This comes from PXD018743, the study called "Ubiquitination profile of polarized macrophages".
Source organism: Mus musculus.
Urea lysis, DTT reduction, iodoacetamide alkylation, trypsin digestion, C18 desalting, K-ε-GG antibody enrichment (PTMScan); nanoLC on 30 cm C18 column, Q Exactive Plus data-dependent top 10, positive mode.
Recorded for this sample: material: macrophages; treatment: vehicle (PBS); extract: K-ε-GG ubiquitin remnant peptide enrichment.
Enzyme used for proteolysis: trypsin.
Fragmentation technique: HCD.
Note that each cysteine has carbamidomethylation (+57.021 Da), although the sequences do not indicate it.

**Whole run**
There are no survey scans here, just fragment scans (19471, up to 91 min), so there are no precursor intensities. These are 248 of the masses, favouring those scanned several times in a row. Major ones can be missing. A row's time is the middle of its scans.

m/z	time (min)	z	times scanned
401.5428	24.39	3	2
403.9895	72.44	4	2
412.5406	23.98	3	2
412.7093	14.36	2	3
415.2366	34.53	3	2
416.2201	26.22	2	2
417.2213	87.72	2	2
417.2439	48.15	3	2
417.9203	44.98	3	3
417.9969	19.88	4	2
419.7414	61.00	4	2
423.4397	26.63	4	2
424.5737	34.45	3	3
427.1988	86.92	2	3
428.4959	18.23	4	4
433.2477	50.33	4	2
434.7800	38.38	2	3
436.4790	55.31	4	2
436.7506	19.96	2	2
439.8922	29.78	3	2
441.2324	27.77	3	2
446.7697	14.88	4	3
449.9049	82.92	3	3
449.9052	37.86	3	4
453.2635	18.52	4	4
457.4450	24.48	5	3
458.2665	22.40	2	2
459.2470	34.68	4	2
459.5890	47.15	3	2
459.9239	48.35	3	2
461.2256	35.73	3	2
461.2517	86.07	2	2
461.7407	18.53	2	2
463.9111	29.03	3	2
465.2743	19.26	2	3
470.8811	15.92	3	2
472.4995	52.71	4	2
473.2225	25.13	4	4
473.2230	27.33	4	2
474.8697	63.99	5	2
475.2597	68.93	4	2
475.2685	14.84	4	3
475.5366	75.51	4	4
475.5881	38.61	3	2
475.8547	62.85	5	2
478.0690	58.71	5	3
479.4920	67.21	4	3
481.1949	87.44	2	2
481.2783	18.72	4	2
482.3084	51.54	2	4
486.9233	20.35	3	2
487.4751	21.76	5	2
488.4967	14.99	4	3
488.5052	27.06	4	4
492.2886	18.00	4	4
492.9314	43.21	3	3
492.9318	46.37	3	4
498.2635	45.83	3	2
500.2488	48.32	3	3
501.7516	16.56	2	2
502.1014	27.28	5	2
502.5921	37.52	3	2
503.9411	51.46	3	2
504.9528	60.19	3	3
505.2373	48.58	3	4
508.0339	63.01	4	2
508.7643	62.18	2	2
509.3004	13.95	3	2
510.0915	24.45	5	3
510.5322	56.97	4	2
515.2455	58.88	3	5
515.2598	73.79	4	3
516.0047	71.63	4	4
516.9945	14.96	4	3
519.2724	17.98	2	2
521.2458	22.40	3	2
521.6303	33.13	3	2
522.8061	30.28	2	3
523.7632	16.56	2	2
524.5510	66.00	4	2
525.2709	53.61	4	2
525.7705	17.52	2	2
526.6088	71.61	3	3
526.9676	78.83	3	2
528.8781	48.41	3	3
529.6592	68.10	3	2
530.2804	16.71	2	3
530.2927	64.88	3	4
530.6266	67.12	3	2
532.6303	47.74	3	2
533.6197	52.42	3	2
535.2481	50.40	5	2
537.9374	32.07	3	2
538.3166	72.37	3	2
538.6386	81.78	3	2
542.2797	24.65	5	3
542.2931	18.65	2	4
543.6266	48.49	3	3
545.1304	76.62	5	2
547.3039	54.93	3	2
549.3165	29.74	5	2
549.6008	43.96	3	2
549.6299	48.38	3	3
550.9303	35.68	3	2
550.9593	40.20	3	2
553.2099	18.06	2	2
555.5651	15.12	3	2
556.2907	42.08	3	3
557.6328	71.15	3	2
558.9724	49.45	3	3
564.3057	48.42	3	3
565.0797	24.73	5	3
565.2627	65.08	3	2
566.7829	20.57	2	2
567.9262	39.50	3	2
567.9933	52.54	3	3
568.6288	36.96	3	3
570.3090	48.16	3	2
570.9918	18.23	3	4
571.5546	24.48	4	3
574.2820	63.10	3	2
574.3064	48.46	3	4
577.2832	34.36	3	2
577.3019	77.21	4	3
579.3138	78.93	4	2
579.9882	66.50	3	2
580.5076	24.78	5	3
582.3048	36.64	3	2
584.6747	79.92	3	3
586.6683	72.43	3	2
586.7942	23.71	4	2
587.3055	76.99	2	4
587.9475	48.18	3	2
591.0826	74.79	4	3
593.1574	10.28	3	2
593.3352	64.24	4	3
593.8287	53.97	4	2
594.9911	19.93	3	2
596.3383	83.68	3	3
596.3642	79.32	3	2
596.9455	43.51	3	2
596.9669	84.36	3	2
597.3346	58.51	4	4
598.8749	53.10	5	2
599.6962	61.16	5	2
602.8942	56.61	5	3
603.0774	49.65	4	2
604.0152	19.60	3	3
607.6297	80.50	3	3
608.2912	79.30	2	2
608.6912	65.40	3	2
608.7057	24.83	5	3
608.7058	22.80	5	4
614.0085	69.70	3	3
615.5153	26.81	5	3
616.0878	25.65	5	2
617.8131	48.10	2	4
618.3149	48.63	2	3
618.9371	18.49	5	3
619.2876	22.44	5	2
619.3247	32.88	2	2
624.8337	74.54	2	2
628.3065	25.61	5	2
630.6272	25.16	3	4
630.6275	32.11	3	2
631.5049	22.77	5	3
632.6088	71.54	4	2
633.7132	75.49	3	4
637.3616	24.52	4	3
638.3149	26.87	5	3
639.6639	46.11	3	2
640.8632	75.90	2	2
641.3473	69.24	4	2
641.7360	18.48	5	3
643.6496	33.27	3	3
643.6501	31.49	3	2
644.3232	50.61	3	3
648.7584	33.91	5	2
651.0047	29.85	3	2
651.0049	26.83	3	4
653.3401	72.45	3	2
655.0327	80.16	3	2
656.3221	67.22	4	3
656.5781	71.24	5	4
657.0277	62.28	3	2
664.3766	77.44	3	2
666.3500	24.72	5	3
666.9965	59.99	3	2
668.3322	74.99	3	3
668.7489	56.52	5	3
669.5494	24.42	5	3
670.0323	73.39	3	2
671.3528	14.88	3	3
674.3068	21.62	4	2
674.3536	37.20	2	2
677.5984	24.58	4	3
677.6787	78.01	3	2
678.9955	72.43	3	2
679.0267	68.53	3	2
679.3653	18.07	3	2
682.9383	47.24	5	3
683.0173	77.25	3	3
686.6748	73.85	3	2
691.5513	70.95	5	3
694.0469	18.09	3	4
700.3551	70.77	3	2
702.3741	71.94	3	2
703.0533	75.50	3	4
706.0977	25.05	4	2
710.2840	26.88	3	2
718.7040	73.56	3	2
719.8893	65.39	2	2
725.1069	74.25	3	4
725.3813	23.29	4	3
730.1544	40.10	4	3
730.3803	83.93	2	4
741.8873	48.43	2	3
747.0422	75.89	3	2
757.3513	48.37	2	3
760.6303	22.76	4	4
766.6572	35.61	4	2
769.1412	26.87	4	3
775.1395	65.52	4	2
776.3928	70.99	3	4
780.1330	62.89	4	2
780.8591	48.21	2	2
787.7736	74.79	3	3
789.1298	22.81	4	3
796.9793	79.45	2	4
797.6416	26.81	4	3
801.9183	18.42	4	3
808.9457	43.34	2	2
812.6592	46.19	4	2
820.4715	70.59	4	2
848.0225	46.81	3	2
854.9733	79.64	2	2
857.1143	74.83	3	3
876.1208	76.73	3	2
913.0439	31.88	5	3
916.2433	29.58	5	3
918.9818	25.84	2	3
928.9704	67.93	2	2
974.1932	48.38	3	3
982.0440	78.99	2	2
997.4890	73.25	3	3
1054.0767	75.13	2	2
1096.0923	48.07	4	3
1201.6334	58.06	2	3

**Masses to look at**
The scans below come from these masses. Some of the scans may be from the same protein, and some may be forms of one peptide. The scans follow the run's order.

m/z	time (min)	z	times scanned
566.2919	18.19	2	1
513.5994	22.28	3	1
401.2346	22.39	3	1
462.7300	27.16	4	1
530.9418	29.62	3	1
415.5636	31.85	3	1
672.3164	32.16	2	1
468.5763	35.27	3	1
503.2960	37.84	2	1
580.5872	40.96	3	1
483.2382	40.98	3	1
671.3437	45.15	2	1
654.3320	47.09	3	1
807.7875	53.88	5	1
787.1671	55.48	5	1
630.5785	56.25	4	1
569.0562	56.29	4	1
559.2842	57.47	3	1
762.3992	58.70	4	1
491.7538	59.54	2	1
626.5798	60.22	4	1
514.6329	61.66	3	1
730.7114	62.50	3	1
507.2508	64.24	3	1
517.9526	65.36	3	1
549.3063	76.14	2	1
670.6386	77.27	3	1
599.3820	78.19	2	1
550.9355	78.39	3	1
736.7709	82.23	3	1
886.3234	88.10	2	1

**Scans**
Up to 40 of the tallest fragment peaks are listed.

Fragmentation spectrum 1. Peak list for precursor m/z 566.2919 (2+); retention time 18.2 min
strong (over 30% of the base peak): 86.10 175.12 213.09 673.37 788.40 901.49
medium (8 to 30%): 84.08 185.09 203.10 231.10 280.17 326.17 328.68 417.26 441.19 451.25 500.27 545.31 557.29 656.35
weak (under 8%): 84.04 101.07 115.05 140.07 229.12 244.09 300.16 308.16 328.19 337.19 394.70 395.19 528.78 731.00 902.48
Peaks accounted for: y1 +R = 175.12; y2 +K[GG] = 417.26; y3 +Q = 545.31; y4 +Q = 673.37; y4^2+ = 337.19; y5 +D = 788.40; y5^2+ = 394.70; y6 +L = 901.49; y6^2+ = 451.25; b2 +ET = 231.10; y4-NH3 = 656.35; y4-NH3^2+ = 328.68; b2-H2O = 213.09; b3-H2O = 326.17; b4-H2O = 441.19; a2 = 203.10; p-H2O^2+ = 557.29; int. LD = 229.12; int. DQ = 244.09; Imm-E-H2O = 84.04; Imm-L/I = 86.10; Imm-Q = 101.07
Hits:
  ETLDQQK[GG]R [0.99]
From: Coatomer subunit alpha (Copa, Q8CIE6)

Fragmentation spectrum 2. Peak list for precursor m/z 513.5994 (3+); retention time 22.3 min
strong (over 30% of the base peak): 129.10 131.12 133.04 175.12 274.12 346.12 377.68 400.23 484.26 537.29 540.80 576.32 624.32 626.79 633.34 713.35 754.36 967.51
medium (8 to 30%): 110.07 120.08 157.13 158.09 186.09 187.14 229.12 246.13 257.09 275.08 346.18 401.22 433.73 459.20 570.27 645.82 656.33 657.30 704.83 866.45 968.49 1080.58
Peaks accounted for: y1 +R = 175.12; y3 +PQ = 400.23; y4 +H = 537.29; y5 +S = 624.32; y6 +K[GG] = 866.45; y6^2+ = 433.73; y7 +T = 967.51; y7^2+ = 484.26; y8 +I = 1080.58; y8^2+ = 540.80; y9^2+ +A = 576.32; y10^2+ +N = 633.34; y11^2+ +C = 713.35; b2 +IC = 274.12; b4 +NA = 459.20; y1-NH3 = 158.09; y11-NH3^2+ = 704.83; a2 = 246.13; int. NA = 186.09; int. CN = 275.08; int. CNA = 346.12; Imm-H = 110.07; Imm-C(cam) = 133.04
Hits:
  ICNAITK[GG]SHPQR [0.99]
From: Myotubularin-related protein 10 (Mtmr10, Q7TPM9)

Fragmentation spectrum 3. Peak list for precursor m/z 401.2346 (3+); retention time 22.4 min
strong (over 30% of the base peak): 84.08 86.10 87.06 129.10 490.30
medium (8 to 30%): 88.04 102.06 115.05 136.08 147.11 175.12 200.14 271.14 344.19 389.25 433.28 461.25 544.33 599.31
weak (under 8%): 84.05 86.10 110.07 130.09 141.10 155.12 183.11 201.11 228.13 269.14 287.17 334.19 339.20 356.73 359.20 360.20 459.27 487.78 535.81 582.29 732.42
Peaks accounted for: y1 +K = 147.11; y2 +K[GG] = 389.25; y3 +T = 490.30; y5 +EI = 732.42; y7^2+ +KN = 487.78; y8^2+ +L = 544.33; b2 +NL = 228.13; b5 +KNE = 599.31; y1-H2O = 129.10; y1-NH3 = 130.09; y8-NH3^2+ = 535.81; b3-NH3 = 339.20; b5-NH3 = 582.29; a1 = 87.06; a2 = 200.14; int. TK[GG] = 344.19; Imm-E-H2O = 84.05; Imm-K-NH3 = 84.08; Imm-L/I = 86.10; Imm-E = 102.06
Hits:
  NLKNEITK[GG]K [0.99]
From: Coatomer subunit alpha (Copa, Q8CIE6)

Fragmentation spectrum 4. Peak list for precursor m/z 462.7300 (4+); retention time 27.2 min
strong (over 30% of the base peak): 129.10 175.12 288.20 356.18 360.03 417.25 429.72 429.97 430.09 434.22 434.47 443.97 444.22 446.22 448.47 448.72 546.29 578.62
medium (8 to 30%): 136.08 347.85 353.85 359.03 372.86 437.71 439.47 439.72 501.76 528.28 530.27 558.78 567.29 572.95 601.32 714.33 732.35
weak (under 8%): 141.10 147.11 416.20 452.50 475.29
Peaks accounted for: y1 +R = 175.12; y2 +L = 288.20; y3 +E = 417.25; y4 +E = 546.29; y6 +GE = 732.35; b6^2+ = 356.18; b7^2+ +Y = 437.71; b8^2+ +K[GG] = 558.78; b8^3+ = 372.86; y4-H2O = 528.28; y6-H2O = 714.33; Imm-Y = 136.08
Hits:
  RGERPDYK[GG]GEEELR [0.99]
From: Serine/arginine repetitive matrix protein 2 (Srrm2, Q8BTI8)

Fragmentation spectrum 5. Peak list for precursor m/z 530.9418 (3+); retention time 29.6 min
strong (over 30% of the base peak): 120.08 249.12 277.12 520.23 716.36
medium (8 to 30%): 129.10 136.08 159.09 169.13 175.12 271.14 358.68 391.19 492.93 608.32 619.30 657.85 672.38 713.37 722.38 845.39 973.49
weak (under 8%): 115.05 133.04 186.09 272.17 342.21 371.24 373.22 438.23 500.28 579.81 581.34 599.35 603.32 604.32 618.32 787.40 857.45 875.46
Peaks accounted for: y1 +R = 175.12; y3 +TD = 391.19; y4 +E = 520.23; y5 +V = 619.30; y6 +P = 716.36; y6^2+ = 358.68; y7 +E = 845.39; y8 +K = 973.49; y9^2+ +K[GG] = 608.32; y10^2+ +V = 657.85; y11^2+ +E = 722.38; b2 +FE = 277.12; b4 +VK[GG] = 618.32; b6 +KE = 875.46; b6^2+ = 438.23; y11-H2O^2+ = 713.37; b6-H2O = 857.45; a2 = 249.12; int. VK[GG] = 342.21; int. K[GG]K = 371.24; int. K[GG]KE = 500.28; int. EVK[GG]K = 599.35; Imm-F = 120.08
Hits:
  FEVK[GG]KEPVETDR [0.98]
From: Transcription factor Maf (Maf, P54843)

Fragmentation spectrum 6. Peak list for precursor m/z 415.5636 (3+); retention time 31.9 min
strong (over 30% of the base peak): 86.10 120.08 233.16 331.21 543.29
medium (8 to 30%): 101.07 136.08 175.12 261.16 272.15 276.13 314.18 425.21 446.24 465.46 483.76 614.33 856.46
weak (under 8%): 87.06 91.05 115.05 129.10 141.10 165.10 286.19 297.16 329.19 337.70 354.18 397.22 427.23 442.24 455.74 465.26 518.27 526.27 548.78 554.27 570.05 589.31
Peaks accounted for: y1 +R = 175.12; y3 +GV = 331.21; y4 +D = 446.24; y5 +P = 543.29; y5^2+ = 272.15; y6 +A = 614.33; y7 +K[GG] = 856.46; b2 +IF = 261.16; y3-NH3 = 314.18; y5-NH3 = 526.27; y8-H2O^2+ = 483.76; a2 = 233.16; int. FQ = 276.13; int. QK[GG]A = 442.24; int. FQK[GG] = 518.27; int. FQK[GG]A = 589.31; Imm-L/I = 86.10; Imm-Q = 101.07; Imm-F = 120.08
Hits:
  IFQK[GG]APDGVR [0.99]
From: Pre-mRNA-splicing factor ATP-dependent RNA helicase PRP16 (Dhx38, Q80X98)

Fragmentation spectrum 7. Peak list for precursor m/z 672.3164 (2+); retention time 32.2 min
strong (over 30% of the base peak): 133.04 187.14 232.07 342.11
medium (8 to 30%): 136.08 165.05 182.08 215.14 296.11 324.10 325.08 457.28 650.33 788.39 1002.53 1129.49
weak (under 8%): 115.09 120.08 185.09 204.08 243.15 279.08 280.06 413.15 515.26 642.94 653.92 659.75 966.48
Peaks accounted for: y1 +Y = 182.08; y2 +C = 342.11; y3 +A = 413.15; y9 = 1129.49; b2 +TL = 215.14; b3 +K[GG] = 457.28; b9 = 1002.53; y2-H2O = 324.10; a2 = 187.14; int. AC-CO = 204.08; int. AC = 232.07; int. K[GG]NGT = 515.26; Imm-C(cam) = 133.04; Imm-Y = 136.08
Hits:
  TLK[GG]NGTTTACY [0.99]
From: Guanine deaminase (Gda, Q9R111)

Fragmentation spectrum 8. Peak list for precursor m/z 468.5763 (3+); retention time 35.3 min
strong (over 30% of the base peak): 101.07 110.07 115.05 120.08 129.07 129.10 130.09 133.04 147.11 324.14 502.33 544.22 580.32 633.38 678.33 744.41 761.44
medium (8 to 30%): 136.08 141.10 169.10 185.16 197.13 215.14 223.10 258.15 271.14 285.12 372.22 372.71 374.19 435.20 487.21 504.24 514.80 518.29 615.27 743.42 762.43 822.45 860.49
Peaks accounted for: y1 +K = 147.11; y3 +K[GG]I = 502.33; y4 +M = 633.38; y5 +Q = 761.44; y6 +V = 860.49; y8^2+ +PA = 514.80; b2 +AG = 129.07; b6 = 544.22; y1-H2O = 129.10; y1-NH3 = 130.09; y5-NH3 = 744.41; y5-NH3^2+ = 372.71; a2 = 101.07; Imm-C(cam) = 133.04
Hits:
  AGCSPAVQMK[GG]IK [0.99]
From: E3 SUMO-protein ligase PIAS1 (Pias1, O88907)

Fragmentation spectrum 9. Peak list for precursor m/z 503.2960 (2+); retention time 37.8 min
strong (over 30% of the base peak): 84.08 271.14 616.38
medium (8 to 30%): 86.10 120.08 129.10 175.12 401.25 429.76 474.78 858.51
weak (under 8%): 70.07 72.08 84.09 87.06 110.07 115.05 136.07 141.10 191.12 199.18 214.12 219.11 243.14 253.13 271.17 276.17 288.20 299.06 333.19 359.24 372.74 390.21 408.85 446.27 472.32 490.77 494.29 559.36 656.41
Peaks accounted for: y1 +R = 175.12; y2 +L = 288.20; y3 +A = 359.24; y4 +L = 472.32; y5 +S = 559.36; y6 +G = 616.38; y7 +K[GG] = 858.51; y7^2+ = 429.76; b2 +FK[GG] = 390.21; y2-NH3 = 271.17; p-H2O^2+ = 494.29; Imm-L/I = 86.10; Imm-F = 120.08
Hits:
  FK[GG]GSLALR [0.99]
From: Transforming growth factor beta activator LRRC33 (Nrros, Q8BMT4)

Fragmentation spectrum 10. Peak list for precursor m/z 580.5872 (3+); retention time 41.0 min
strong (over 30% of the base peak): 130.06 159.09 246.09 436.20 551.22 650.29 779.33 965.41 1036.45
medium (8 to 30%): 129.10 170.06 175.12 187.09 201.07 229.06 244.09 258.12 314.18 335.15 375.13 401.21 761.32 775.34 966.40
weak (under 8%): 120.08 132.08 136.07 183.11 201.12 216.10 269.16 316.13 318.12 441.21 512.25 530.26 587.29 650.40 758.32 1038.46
Peaks accounted for: y1 +R = 175.12; y2 +C = 335.15; y3 +T = 436.20; y4 +D = 551.22; y5 +V = 650.29; y6 +E = 779.33; y7 +W = 965.41; y8 +A = 1036.45; b2 +MN = 246.09; b3 +E = 375.13; b6 +SK[GG]A = 775.34; y2-NH3 = 318.12; y6-H2O = 761.32; b2-NH3 = 229.06; int. NE-CO = 216.10; int. NE = 244.09; int. AW = 258.12; int. K[GG]A = 314.18; int. WE = 316.13; int. SK[GG]A = 401.21; int. ESK[GG]A = 530.26; Imm-W = 159.09
Hits:
  MNESK[GG]AWEVDTCR [0.99]
From: Coatomer subunit alpha (Copa, Q8CIE6)

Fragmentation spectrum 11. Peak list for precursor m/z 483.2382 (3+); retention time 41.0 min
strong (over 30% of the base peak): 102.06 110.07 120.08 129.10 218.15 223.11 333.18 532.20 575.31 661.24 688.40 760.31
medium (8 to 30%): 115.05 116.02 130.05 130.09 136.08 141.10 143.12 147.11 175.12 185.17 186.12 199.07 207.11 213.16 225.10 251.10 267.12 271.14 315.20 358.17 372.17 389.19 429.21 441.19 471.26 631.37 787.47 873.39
Peaks accounted for: y1 +K = 147.11; y2 +A = 218.15; y3 +D = 333.18; y4 +K[GG] = 575.31; y5 +L = 688.40; y6 +V = 787.47; b2 +HS = 225.10; b3 +F = 372.17; b4 +C = 532.20; b5 +E = 661.24; b6 +V = 760.31; b7 +L = 873.39; y1-H2O = 129.10; y1-NH3 = 130.09; int. VL-CO = 185.17; int. VL = 213.16; int. K[GG]D = 358.17; int. K[GG]DA = 429.21; int. LK[GG]D = 471.26; Imm-E = 102.06; Imm-H = 110.07; Imm-F = 120.08
Hits:
  HSFCEVLK[GG]DAK [0.99]
From: NADH-ubiquinone oxidoreductase 75 kDa subunit, mitochondrial (Ndufs1, Q91VD9)

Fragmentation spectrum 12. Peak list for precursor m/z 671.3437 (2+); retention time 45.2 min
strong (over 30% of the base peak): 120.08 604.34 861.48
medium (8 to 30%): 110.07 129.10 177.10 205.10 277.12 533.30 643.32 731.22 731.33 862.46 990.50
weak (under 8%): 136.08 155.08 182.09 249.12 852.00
Peaks accounted for: y4 = 533.30; y5 +A = 604.34; y8 +GSI = 861.48; y9 +E = 990.50; b2 +GF = 205.10; y1-H2O = 129.10; a2 = 177.10; int. FE-CO = 249.12; int. FE = 277.12; Imm-F = 120.08
Hits:
  GFFEGSIASK[GG]GK [0.90]
From: Coatomer subunit alpha (Copa, Q8CIE6)

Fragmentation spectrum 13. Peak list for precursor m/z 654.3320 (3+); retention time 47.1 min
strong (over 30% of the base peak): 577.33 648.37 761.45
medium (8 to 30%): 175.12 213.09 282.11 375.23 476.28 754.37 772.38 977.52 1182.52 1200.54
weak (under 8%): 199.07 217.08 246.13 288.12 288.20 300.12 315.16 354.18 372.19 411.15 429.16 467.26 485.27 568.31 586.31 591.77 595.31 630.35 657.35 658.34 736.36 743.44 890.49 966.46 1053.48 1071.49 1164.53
Peaks accounted for: y1 +R = 175.12; y2 +L = 288.20; y3 +S = 375.23; y4 +T = 476.28; y5 +T = 577.33; y6 +A = 648.37; y7 +I = 761.45; y8 +E = 890.49; y9 +S = 977.52; y11^2+ +PD = 595.31; b2 +EK[GG] = 372.19; b3 +L = 485.27; b4 +T = 586.31; b5 +A = 657.35; b6 +D = 772.38; b9 +PDS = 1071.49; b10 +E = 1200.54; y6-H2O = 630.35; y7-H2O = 743.44; b2-H2O = 354.18; b3-H2O = 467.26; b4-H2O = 568.31; b6-H2O = 754.37; b8-H2O = 966.46; b9-H2O = 1053.48; b10-H2O = 1182.52; b10-H2O^2+ = 591.77; int. SE-H2O = 199.07; int. DP = 213.09; int. SE = 217.08; int. PDS-H2O = 282.11; int. TAD = 288.12; int. PDS = 300.12; int. PDSE = 429.16
Hits:
  EK[GG]LTADPDSEIATTSLR [0.99]
From: E3 SUMO-protein ligase PIAS1 (Pias1, O88907) (or a close relative)

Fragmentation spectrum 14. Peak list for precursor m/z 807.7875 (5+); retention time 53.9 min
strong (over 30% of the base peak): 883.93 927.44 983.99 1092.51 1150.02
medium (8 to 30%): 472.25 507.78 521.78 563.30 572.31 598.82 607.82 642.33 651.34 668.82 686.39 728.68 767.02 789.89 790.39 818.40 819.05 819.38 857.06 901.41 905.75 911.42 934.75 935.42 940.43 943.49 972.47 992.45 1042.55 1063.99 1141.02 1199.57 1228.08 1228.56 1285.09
Peaks accounted for: y8 = 901.41; y11 +QVA = 1199.57; y12^2+ +H = 668.82; y16^2+ = 883.93; y17^2+ +S = 927.44; y18^2+ +L = 983.99; y19^2+ +C = 1063.99; y20^2+ +G = 1092.51; y20^3+ = 728.68; y21^2+ +D = 1150.02; y21^3+ = 767.02; y24^2+ +NGV = 1285.09; y24^3+ = 857.06; y25^3+ +Y = 911.42; y26^3+ +S = 940.43; b5 = 686.39; b7 +QE = 943.49; b7^2+ = 472.25; b8 +V = 1042.55; b8^2+ = 521.78; b9^2+ +T = 572.31; b10^2+ +A = 607.82; b11^2+ +S = 651.34; b13^2+ +YN = 789.89; b14^2+ +G = 818.40; b22^2+ = 1228.08; b22^3+ = 819.05; y21-H2O^2+ = 1141.02; b9-H2O^2+ = 563.30; b10-H2O^2+ = 598.82; b11-H2O^2+ = 642.33; b13^2+ iso1 = 790.39; b22^3+ iso1 = 819.38
Hits:
  SK[GG]KEVQEVTASYNGVDGCLSSTLEHQVASHNQSSNK picked at isotope +2 [0.50]
  SKK[GG]EVQEVTASYNGVDGCLSSTLEHQVASHNQSSNK picked at isotope +2 [0.50]
The doubt is over which residue is modified.
From: E3 SUMO-protein ligase PIAS1 (Pias1, O88907)

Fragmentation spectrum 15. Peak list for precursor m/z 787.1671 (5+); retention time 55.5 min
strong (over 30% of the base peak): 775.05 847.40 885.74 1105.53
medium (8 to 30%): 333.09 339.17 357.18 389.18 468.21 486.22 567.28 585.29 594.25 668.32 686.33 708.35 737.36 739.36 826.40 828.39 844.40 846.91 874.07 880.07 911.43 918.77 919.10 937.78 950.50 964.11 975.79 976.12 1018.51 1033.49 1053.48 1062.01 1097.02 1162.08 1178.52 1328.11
Peaks accounted for: y8 = 1033.49; y14^2+ = 846.91; y15^2+ +E = 911.43; y17^2+ +TL = 1018.51; y18^2+ +S = 1062.01; y18^3+ = 708.35; y19^2+ +S = 1105.53; y19^3+ = 737.36; y20^2+ +L = 1162.08; y20^3+ = 775.05; y21^3+ +C = 828.39; y22^3+ +G = 847.40; y23^2+ +D = 1328.11; y23^3+ = 885.74; y24^3+ +V = 918.77; y25^3+ +G = 937.78; y26^3+ +N = 975.79; b3 +EVQ = 357.18; b4 +E = 486.22; b5 +V = 585.29; b6 +T = 686.33; b8 +AS = 844.40; b11 +YNG = 1178.52; y19-NH3^2+ = 1097.02; b3-H2O = 339.17; b4-H2O = 468.21; b5-H2O = 567.28; b6-H2O = 668.32; b7-H2O = 739.36; b8-H2O = 826.40; int. DGC = 333.09; y26^3+ iso1 = 976.12
Hits:
  EVQEVTASYNGVDGCLSSTLEHQVASHNQSSNK[GG]NK [0.99]
From: E3 SUMO-protein ligase PIAS1 (Pias1, O88907)

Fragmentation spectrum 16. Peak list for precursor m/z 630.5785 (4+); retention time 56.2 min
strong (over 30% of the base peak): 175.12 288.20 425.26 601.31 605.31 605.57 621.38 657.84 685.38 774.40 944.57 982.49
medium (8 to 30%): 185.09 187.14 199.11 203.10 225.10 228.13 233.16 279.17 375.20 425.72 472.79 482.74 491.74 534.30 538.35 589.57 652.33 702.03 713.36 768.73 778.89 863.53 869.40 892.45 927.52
Peaks accounted for: y1 +R = 175.12; y2 +I = 288.20; y3 +H = 425.26; y4 +L = 538.35; y5 +M[Oxidation] = 685.38; y6 +K[GG] = 927.52; y9^2+ +NCL = 657.84; y11^2+ +NQ = 778.89; y13^2+ +NL = 892.45; y18^3+ = 774.40; y19^4+ +P = 605.31; b2 +TP = 199.11; b8^2+ = 425.72; y5-CH4SO = 621.38; y10-NH3^2+ = 713.36; b16-H2O^2+ = 982.49; int. PS = 185.09; int. SH = 225.10; int. LN = 228.13; y19^4+ iso1 = 605.57
Hits:
  TPSLSHLNLNQNCLK[GG]M[Oxidation]LHIR [0.99]
From: Transforming growth factor beta activator LRRC33 (Nrros, Q8BMT4)

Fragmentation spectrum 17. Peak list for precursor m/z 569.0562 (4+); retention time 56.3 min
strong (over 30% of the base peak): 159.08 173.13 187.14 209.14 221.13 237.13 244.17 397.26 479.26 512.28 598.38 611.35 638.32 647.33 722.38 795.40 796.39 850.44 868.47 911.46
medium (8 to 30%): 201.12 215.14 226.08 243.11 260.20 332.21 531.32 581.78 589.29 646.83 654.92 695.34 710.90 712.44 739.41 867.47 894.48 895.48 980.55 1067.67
Peaks accounted for: y2 +LK = 260.20; y3 +H = 397.26; y4 +D = 512.28; y5 +V = 611.35; y6 +Q = 739.41; y7 +Q = 867.47; y8 +L = 980.55; b2 +HV = 237.13; b4 +LE = 479.26; b6 +SE = 695.34; b10^2+ = 646.83; y6-NH3 = 722.38; y7-NH3 = 850.44; b3-H2O = 332.21; b9-NH3^2+ = 581.78; b10-NH3^2+ = 638.32; a2 = 209.14; int. NQ = 243.11; y7 iso1 = 868.47
Hits:
  HVLESEK[GG]NQLLQQVDHLK picked at isotope +1 [0.98]
From: Transcription factor Maf (Maf, P54843)

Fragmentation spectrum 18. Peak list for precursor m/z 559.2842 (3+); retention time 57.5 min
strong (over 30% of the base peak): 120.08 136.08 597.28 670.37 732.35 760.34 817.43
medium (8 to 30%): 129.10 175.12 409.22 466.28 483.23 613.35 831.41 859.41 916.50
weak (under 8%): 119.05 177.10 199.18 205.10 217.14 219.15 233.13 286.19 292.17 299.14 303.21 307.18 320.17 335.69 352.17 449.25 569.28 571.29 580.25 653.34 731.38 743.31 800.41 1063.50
Peaks accounted for: y1 +R = 175.12; y2 +K = 303.21; y3 +Y = 466.28; y4 +F = 613.35; y4^2+ = 307.18; y5 +G = 670.37; y5^2+ = 335.69; y6 +F = 817.43; y6^2+ = 409.22; y7 +V = 916.50; b2 +RY = 320.17; b3 +Y = 483.23; b4 +N = 597.28; b4^2+ = 299.14; b5 +Y = 760.34; b6 +V = 859.41; b8 +FG = 1063.50; y2-NH3 = 286.19; y3-NH3 = 449.25; y5-NH3 = 653.34; y6-NH3 = 800.41; b4-NH3 = 580.25; b5-NH3 = 743.31; a4 = 569.28; a5 = 732.35; a6 = 831.41; int. FG-CO = 177.10; int. FG = 205.10; int. YK = 292.17; int. FGF = 352.17; Imm-F = 120.08; Imm-Y = 136.08
Hits:
  RYYNYVFGFYKR [0.99]
From: Beta-hexosaminidase subunit beta (Hexb, P20060)

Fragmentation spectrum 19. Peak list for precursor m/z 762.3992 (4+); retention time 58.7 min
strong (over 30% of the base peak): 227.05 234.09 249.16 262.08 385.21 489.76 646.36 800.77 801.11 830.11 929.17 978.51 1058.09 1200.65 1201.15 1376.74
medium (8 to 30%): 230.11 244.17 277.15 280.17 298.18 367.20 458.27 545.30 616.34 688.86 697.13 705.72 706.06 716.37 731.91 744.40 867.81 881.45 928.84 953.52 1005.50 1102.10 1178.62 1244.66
Peaks accounted for: y4 = 458.27; y5 +S = 545.30; y6 +A = 616.34; y7 +Q = 744.40; y8 +H = 881.45; y9 +P = 978.51; y9^2+ = 489.76; y11 +SL = 1178.62; y12^2+ +L = 646.36; y19^2+ = 1058.09; y19^3+ = 705.72; y22^2+ +PTS = 1200.65; y22^3+ = 800.77; y26^3+ = 928.84; b2 +TC = 262.08; a2 = 234.09; int. PSL-H2O = 280.17; int. PSL = 298.18; int. PSLS = 385.21; y19^3+ iso1 = 706.06; y22^3+ iso1 = 801.11; y26^3+ iso1 = 929.17; y22^2+ iso1 = 1201.15
Hits:
  TCPSLSPTSPLSNK[GG]GILSLPHQASPVSR picked at isotope +1 [0.80]
  TCPSLSPTSPLSN[Deamidated]K[GG]GILSLPHQASPVSR [0.05]
The extra dalton could be deamidation or an isotope peak.
From: E3 SUMO-protein ligase PIAS1 (Pias1, O88907)

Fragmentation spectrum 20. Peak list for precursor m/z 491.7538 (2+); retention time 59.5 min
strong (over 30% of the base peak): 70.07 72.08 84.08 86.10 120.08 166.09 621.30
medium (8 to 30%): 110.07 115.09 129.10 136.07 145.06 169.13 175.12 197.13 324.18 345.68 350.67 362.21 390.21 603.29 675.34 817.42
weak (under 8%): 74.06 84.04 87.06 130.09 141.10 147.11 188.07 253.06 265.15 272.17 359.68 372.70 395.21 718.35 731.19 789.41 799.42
Peaks accounted for: y1 +F = 166.09; y2 +V = 265.15; y3 +P = 362.21; b2 +SG = 145.06; b5 +SK[GG]F = 621.30; b6 +P = 718.35; b6^2+ = 359.68; b7 +V = 817.42; b5-H2O = 603.29; b6-H2O^2+ = 350.67; int. PV-CO = 169.13; int. PV = 197.13; int. K[GG]F = 390.21; Imm-P = 70.07; Imm-V = 72.08; Imm-F = 120.08
Hits:
  SGSK[GG]FPVF [0.95]
From: Coatomer subunit alpha (Copa, Q8CIE6)

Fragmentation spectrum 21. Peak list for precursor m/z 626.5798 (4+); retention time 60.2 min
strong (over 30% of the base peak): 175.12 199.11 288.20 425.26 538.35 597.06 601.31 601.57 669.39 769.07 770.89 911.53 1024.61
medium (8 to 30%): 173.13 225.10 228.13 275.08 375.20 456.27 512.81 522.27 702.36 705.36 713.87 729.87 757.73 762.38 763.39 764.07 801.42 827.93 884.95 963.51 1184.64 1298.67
Compared with scan 16, this peptide measures about 15.99 Da lighter. The peaks in common include scan 16's b2, y1, y2, y3 and y4. Shifted by that mass, divided by the ion's charge: scan 16's y5 to 669.39, y6 to 911.53, y11^2+ to 770.89, y18^3+ to 769.07, y19^4+ to 601.31.
Peaks accounted for: y1 +R = 175.12; y2 +I = 288.20; y3 +H = 425.26; y4 +L = 538.35; y5 +M = 669.39; y6 +K[GG] = 911.53; y6^2+ = 456.27; y7 +L = 1024.61; y7^2+ = 512.81; y8 +C = 1184.64; y9 +N = 1298.67; y10^2+ +Q = 713.87; y11^2+ +N = 770.89; y16^3+ = 702.36; y18^3+ +SL = 769.07; y19^3+ +P = 801.42; y19^4+ = 601.31; b2 +TP = 199.11; b9 = 963.51; y10-NH3^2+ = 705.36; y11-NH3^2+ = 762.38; int. SH = 225.10; int. LN = 228.13; int. NC = 275.08; y19^4+ iso1 = 601.57
Hits:
  TPSLSHLNLNQNCLK[GG]MLHIR [0.99]
From: Transforming growth factor beta activator LRRC33 (Nrros, Q8BMT4)

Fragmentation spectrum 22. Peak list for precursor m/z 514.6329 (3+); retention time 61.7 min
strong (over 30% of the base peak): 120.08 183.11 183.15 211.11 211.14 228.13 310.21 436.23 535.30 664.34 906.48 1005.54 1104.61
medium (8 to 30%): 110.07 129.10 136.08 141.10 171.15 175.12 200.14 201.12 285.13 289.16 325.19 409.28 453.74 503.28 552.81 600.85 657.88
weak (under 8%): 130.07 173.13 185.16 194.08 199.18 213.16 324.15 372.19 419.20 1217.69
Peaks accounted for: y1 +R = 175.12; y2 +N = 289.16; y3 +F = 436.23; y4 +V = 535.30; y5 +E = 664.34; y6 +K[GG] = 906.48; y6^2+ = 453.74; y7 +V = 1005.54; y7^2+ = 503.28; y8 +V = 1104.61; y8^2+ = 552.81; y9 +I = 1217.69; y10^2+ +P = 657.88; b2 +LN = 228.13; b3 +P = 325.19; y3-NH3 = 419.20; b2-NH3 = 211.11; a2 = 200.14; int. PI-CO = 183.15; int. IV-CO = 185.16; int. PI = 211.14; int. IV = 213.16; int. PIV = 310.21; int. K[GG]E = 372.19; int. PIVV = 409.28; Imm-F = 120.08
Hits:
  LNPIVVK[GG]EVFNR [0.99]
From: Symplekin (Sympk, Q80X82)

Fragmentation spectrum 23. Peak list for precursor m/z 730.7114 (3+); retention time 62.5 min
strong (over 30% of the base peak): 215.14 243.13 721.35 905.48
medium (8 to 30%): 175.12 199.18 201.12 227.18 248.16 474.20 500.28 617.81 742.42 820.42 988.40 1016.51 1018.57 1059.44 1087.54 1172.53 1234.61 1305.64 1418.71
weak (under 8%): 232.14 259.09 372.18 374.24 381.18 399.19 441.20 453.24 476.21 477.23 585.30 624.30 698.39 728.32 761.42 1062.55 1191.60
Peaks accounted for: y2 +TK = 248.16; y4 +ND = 477.23; y5 +F = 624.30; y6 +P = 721.35; y7 +V = 820.42; y8 +K[GG] = 1062.55; y9 +E = 1191.60; y10 +N = 1305.64; y11 +I = 1418.71; b2 +LE = 243.13; b3 +E = 372.18; b4-H2O = 441.20; a2 = 215.14; int. II-CO = 199.18; int. SL = 201.12; int. II = 227.18; int. EE = 259.09; int. PFND = 474.20; int. NEK[GG]V = 585.30
Hits:
  LEESLSIINEK[GG]VPFNDTK [0.99]
From: Protein phosphatase 1 regulatory subunit 21 (Ppp1r21, Q3TDD9)

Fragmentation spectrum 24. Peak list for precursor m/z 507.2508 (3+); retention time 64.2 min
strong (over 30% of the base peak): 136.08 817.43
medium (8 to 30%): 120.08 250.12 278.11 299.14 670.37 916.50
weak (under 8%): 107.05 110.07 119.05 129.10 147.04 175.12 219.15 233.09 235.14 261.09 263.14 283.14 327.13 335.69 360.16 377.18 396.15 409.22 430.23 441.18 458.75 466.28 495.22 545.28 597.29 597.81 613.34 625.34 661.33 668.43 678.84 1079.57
Relative to scan 18, this peptide measures about 156.10 Da lighter. Recurring here: that scan's y1, y3, y4, y5, y5^2+, y6, y6^2+ and y7. Moved by the same mass: scan 18's b3 to 327.13 (b2 here), b4 to 441.18 (b3 here).
Peaks accounted for: y1 +R = 175.12; y3 +YK = 466.28; y4 +F = 613.34; y5 +G = 670.37; y5^2+ = 335.69; y6 +F = 817.43; y6^2+ = 409.22; y7 +V = 916.50; y7^2+ = 458.75; y8 +Y = 1079.57; y10^2+ +YN = 678.84; b2 +YY = 327.13; b3 +N = 441.18; a2 = 299.14; int. YV-CO = 235.14; int. YN-CO = 250.12; int. YV = 263.14; int. YN = 278.11; int. NYV = 377.18; Imm-F = 120.08; Imm-Y = 136.08
Hits:
  YYNYVFGFYKR [0.99]
From: Beta-hexosaminidase subunit beta (Hexb, P20060)

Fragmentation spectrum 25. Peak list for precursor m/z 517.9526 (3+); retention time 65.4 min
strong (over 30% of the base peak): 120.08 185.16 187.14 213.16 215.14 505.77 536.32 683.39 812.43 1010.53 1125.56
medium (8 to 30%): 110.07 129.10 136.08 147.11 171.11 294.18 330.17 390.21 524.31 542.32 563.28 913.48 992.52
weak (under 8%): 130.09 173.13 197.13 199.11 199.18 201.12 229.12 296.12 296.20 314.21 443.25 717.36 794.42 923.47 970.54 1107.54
Peaks accounted for: y1 +K = 147.11; y2 +F = 294.18; y3 +K[GG] = 536.32; y4 +F = 683.39; y5 +E = 812.43; y6 +T = 913.48; y7 +P = 1010.53; y7^2+ = 505.77; y8 +D = 1125.56; y8^2+ = 563.28; b2 +VL = 213.16; b3 +T = 314.21; b5 +ID = 542.32; y1-H2O = 129.10; y1-NH3 = 130.09; y5-H2O = 794.42; y7-H2O = 992.52; y8-H2O = 1107.54; b3-H2O = 296.20; b5-H2O = 524.31; a2 = 185.16; int. PT-CO = 171.11; int. LT-CO = 187.14; int. LT-H2O = 197.13; int. PT = 199.11; int. ID-CO = 201.12; int. LT = 215.14; int. ID = 229.12; int. TID = 330.17; int. FK[GG] = 390.21; int. LTID = 443.25; Imm-F = 120.08
Hits:
  VLTIDPTEFK[GG]FK [0.99]
From: Coatomer subunit alpha (Copa, Q8CIE6)

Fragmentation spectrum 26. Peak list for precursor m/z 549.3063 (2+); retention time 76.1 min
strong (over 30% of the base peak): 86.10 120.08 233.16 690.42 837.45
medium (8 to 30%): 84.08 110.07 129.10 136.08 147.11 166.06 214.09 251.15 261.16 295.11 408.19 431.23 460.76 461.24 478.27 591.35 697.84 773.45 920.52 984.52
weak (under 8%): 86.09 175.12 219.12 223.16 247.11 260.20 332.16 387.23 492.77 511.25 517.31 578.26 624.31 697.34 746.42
Peaks accounted for: -
Hits: unknown

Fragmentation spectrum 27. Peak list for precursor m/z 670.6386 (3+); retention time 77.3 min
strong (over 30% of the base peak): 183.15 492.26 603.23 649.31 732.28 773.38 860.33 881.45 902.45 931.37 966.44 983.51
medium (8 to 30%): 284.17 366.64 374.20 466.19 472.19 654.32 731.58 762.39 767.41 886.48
Peaks accounted for: y2 +HK = 284.17; y4 +FW[Dioxidation] = 649.31; y5 +L = 762.39; y7 +GM[Oxidation] = 966.44; b4 = 472.19; b5 +M = 603.23; b6 +E = 732.28; b6^2+ = 366.64; b7 +Q = 860.33; b8 +A = 931.37; b8^2+ = 466.19; y7-CH4SO = 902.45
Hits:
  HGYNMEQALGM[Oxidation]LFW[Dioxidation]HK [0.85]
From: REST corepressor 1 (Rcor1, Q8CFE3)

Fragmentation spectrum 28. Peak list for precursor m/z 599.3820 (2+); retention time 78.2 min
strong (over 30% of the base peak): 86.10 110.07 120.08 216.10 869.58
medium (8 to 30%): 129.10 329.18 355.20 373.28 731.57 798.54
Peaks accounted for: y3 +LLK = 373.28; y7 = 798.54; y8 +A = 869.58; b2 +TN = 216.10; b3 +L = 329.18; y1-H2O = 129.10; Imm-L/I = 86.10
Hits:
  TNLANVVLLLK [0.90]
From: Pre-mRNA-splicing factor ATP-dependent RNA helicase PRP16 (Dhx38, Q80X98)

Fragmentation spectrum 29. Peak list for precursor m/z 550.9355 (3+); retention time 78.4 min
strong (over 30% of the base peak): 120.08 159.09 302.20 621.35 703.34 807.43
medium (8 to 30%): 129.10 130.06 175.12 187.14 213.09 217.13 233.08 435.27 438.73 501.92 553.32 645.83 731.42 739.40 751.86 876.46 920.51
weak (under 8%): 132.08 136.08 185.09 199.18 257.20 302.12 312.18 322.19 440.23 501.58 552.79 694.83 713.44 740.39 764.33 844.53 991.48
Peaks accounted for: -
Hits: unidentified
Part of the spectrum fits: KKIYPTIWWLFR [z=3] - y1 = 175.12; b2 = 257.20; y2 = 322.19; y3 = 435.27; y4 = 621.35; y5 = 807.43; b7 = 844.53; y6 = 920.51

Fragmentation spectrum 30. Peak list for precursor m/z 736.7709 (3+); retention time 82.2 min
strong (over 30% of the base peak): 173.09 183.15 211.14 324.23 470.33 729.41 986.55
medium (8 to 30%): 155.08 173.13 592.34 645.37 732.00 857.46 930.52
Peaks accounted for: y4 = 470.33; y7 +GSD = 729.41; y10 +GTV = 986.55; b2 +LP = 211.14; b3 +L = 324.23; a2 = 183.15
Hits:
  LPLLSPK[GG]FLVGTVGSDPLIK [0.90]
From: Kelch-like protein 20 (Klhl20, Q8VCK5)

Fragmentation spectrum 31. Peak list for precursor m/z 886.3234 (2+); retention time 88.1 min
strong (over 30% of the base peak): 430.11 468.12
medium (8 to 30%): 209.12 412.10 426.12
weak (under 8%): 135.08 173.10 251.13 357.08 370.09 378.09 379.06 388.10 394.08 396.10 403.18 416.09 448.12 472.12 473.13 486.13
Peaks accounted for: -
Hits: unidentified

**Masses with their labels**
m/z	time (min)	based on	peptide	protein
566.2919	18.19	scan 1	ETLDQQK[GG]R	Copa
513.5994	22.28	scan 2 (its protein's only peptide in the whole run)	ICNAITK[GG]SHPQR	Mtmr10 (rests on one peptide)
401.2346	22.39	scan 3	NLKNEITK[GG]K	Copa
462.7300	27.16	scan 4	RGERPDYK[GG]GEEELR	Srrm2
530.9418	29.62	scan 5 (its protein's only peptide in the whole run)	FEVK[GG]KEPVETDR	Maf (rests on one peptide)
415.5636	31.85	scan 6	IFQK[GG]APDGVR	Dhx38
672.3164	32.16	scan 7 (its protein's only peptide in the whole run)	TLK[GG]NGTTTACY	Gda (rests on one peptide)
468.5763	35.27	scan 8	AGCSPAVQMK[GG]IK	Pias1
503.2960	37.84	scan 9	FK[GG]GSLALR	Nrros
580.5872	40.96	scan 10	MNESK[GG]AWEVDTCR	Copa
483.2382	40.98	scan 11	HSFCEVLK[GG]DAK	Ndufs1
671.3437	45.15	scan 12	GFFEGSIASK[GG]GK	Copa
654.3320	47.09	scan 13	EK[GG]LTADPDSEIATTSLR	Pias1 (or a close relative)
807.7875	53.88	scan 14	SK[GG]KEVQEVTASYNGVDGCLSSTLEHQVASHNQSSNK picked at isotope +2 (site uncertain)	Pias1
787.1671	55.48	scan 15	EVQEVTASYNGVDGCLSSTLEHQVASHNQSSNK[GG]NK	Pias1
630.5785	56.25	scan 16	TPSLSHLNLNQNCLK[GG]M[Oxidation]LHIR	Nrros
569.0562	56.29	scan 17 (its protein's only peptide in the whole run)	HVLESEK[GG]NQLLQQVDHLK picked at isotope +1	Maf (rests on one peptide)
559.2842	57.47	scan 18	RYYNYVFGFYKR	Hexb
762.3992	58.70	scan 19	TCPSLSPTSPLSNK[GG]GILSLPHQASPVSR picked at isotope +1 (uncertain)	Pias1
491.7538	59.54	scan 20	SGSK[GG]FPVF	Copa
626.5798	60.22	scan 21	TPSLSHLNLNQNCLK[GG]MLHIR	Nrros
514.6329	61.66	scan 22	LNPIVVK[GG]EVFNR	Sympk
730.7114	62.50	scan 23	LEESLSIINEK[GG]VPFNDTK	Ppp1r21
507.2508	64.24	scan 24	YYNYVFGFYKR	Hexb
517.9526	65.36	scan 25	VLTIDPTEFK[GG]FK	Copa
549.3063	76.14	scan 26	unlabelled	-
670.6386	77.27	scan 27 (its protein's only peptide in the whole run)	HGYNMEQALGM[Oxidation]LFW[Dioxidation]HK	Rcor1 (rests on one peptide)
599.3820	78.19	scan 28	TNLANVVLLLK	Dhx38
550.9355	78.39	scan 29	unlabelled	-
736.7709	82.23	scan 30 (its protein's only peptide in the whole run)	LPLLSPK[GG]FLVGTVGSDPLIK	Klhl20 (rests on one peptide)
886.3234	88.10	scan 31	unlabelled	-

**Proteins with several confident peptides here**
- Scans 1, 3, 10, 12, 20 and 25: 6 peptides of Coatomer subunit alpha (Copa, Q8CIE6). These scans cover residues 234-246, 359-366, 439-447, 589-600, 816-827 and 1076-1083 of its 1224 residues.
- Scans 5 and 17: 2 peptides of Transcription factor Maf (Maf, P54843). These scans cover residues 30-41 and 311-328 of its 370 residues.
- Scans 6 and 28: 2 peptides of Pre-mRNA-splicing factor ATP-dependent RNA helicase PRP16 (Dhx38, Q80X98). These scans cover residues 791-800 and 890-900 of its 1228 residues.
- Scans 8, 13, 14, 15 and 19: 5 peptides of E3 SUMO-protein ligase PIAS1 (Pias1, O88907). These scans cover residues 47-58, 314-330, 418-455 and 480-507 of its 651 residues. 1 of the peptides could also come from a close relative.
- Scans 9, 16 and 21: 2 peptides of Transforming growth factor beta activator LRRC33 (Nrros, Q8BMT4). These scans cover residues 351-370 and 554-561 of its 693 residues.
- Scans 18 and 24: 2 peptides of Beta-hexosaminidase subunit beta (Hexb, P20060). These scans cover residues 79-90 of its 536 residues.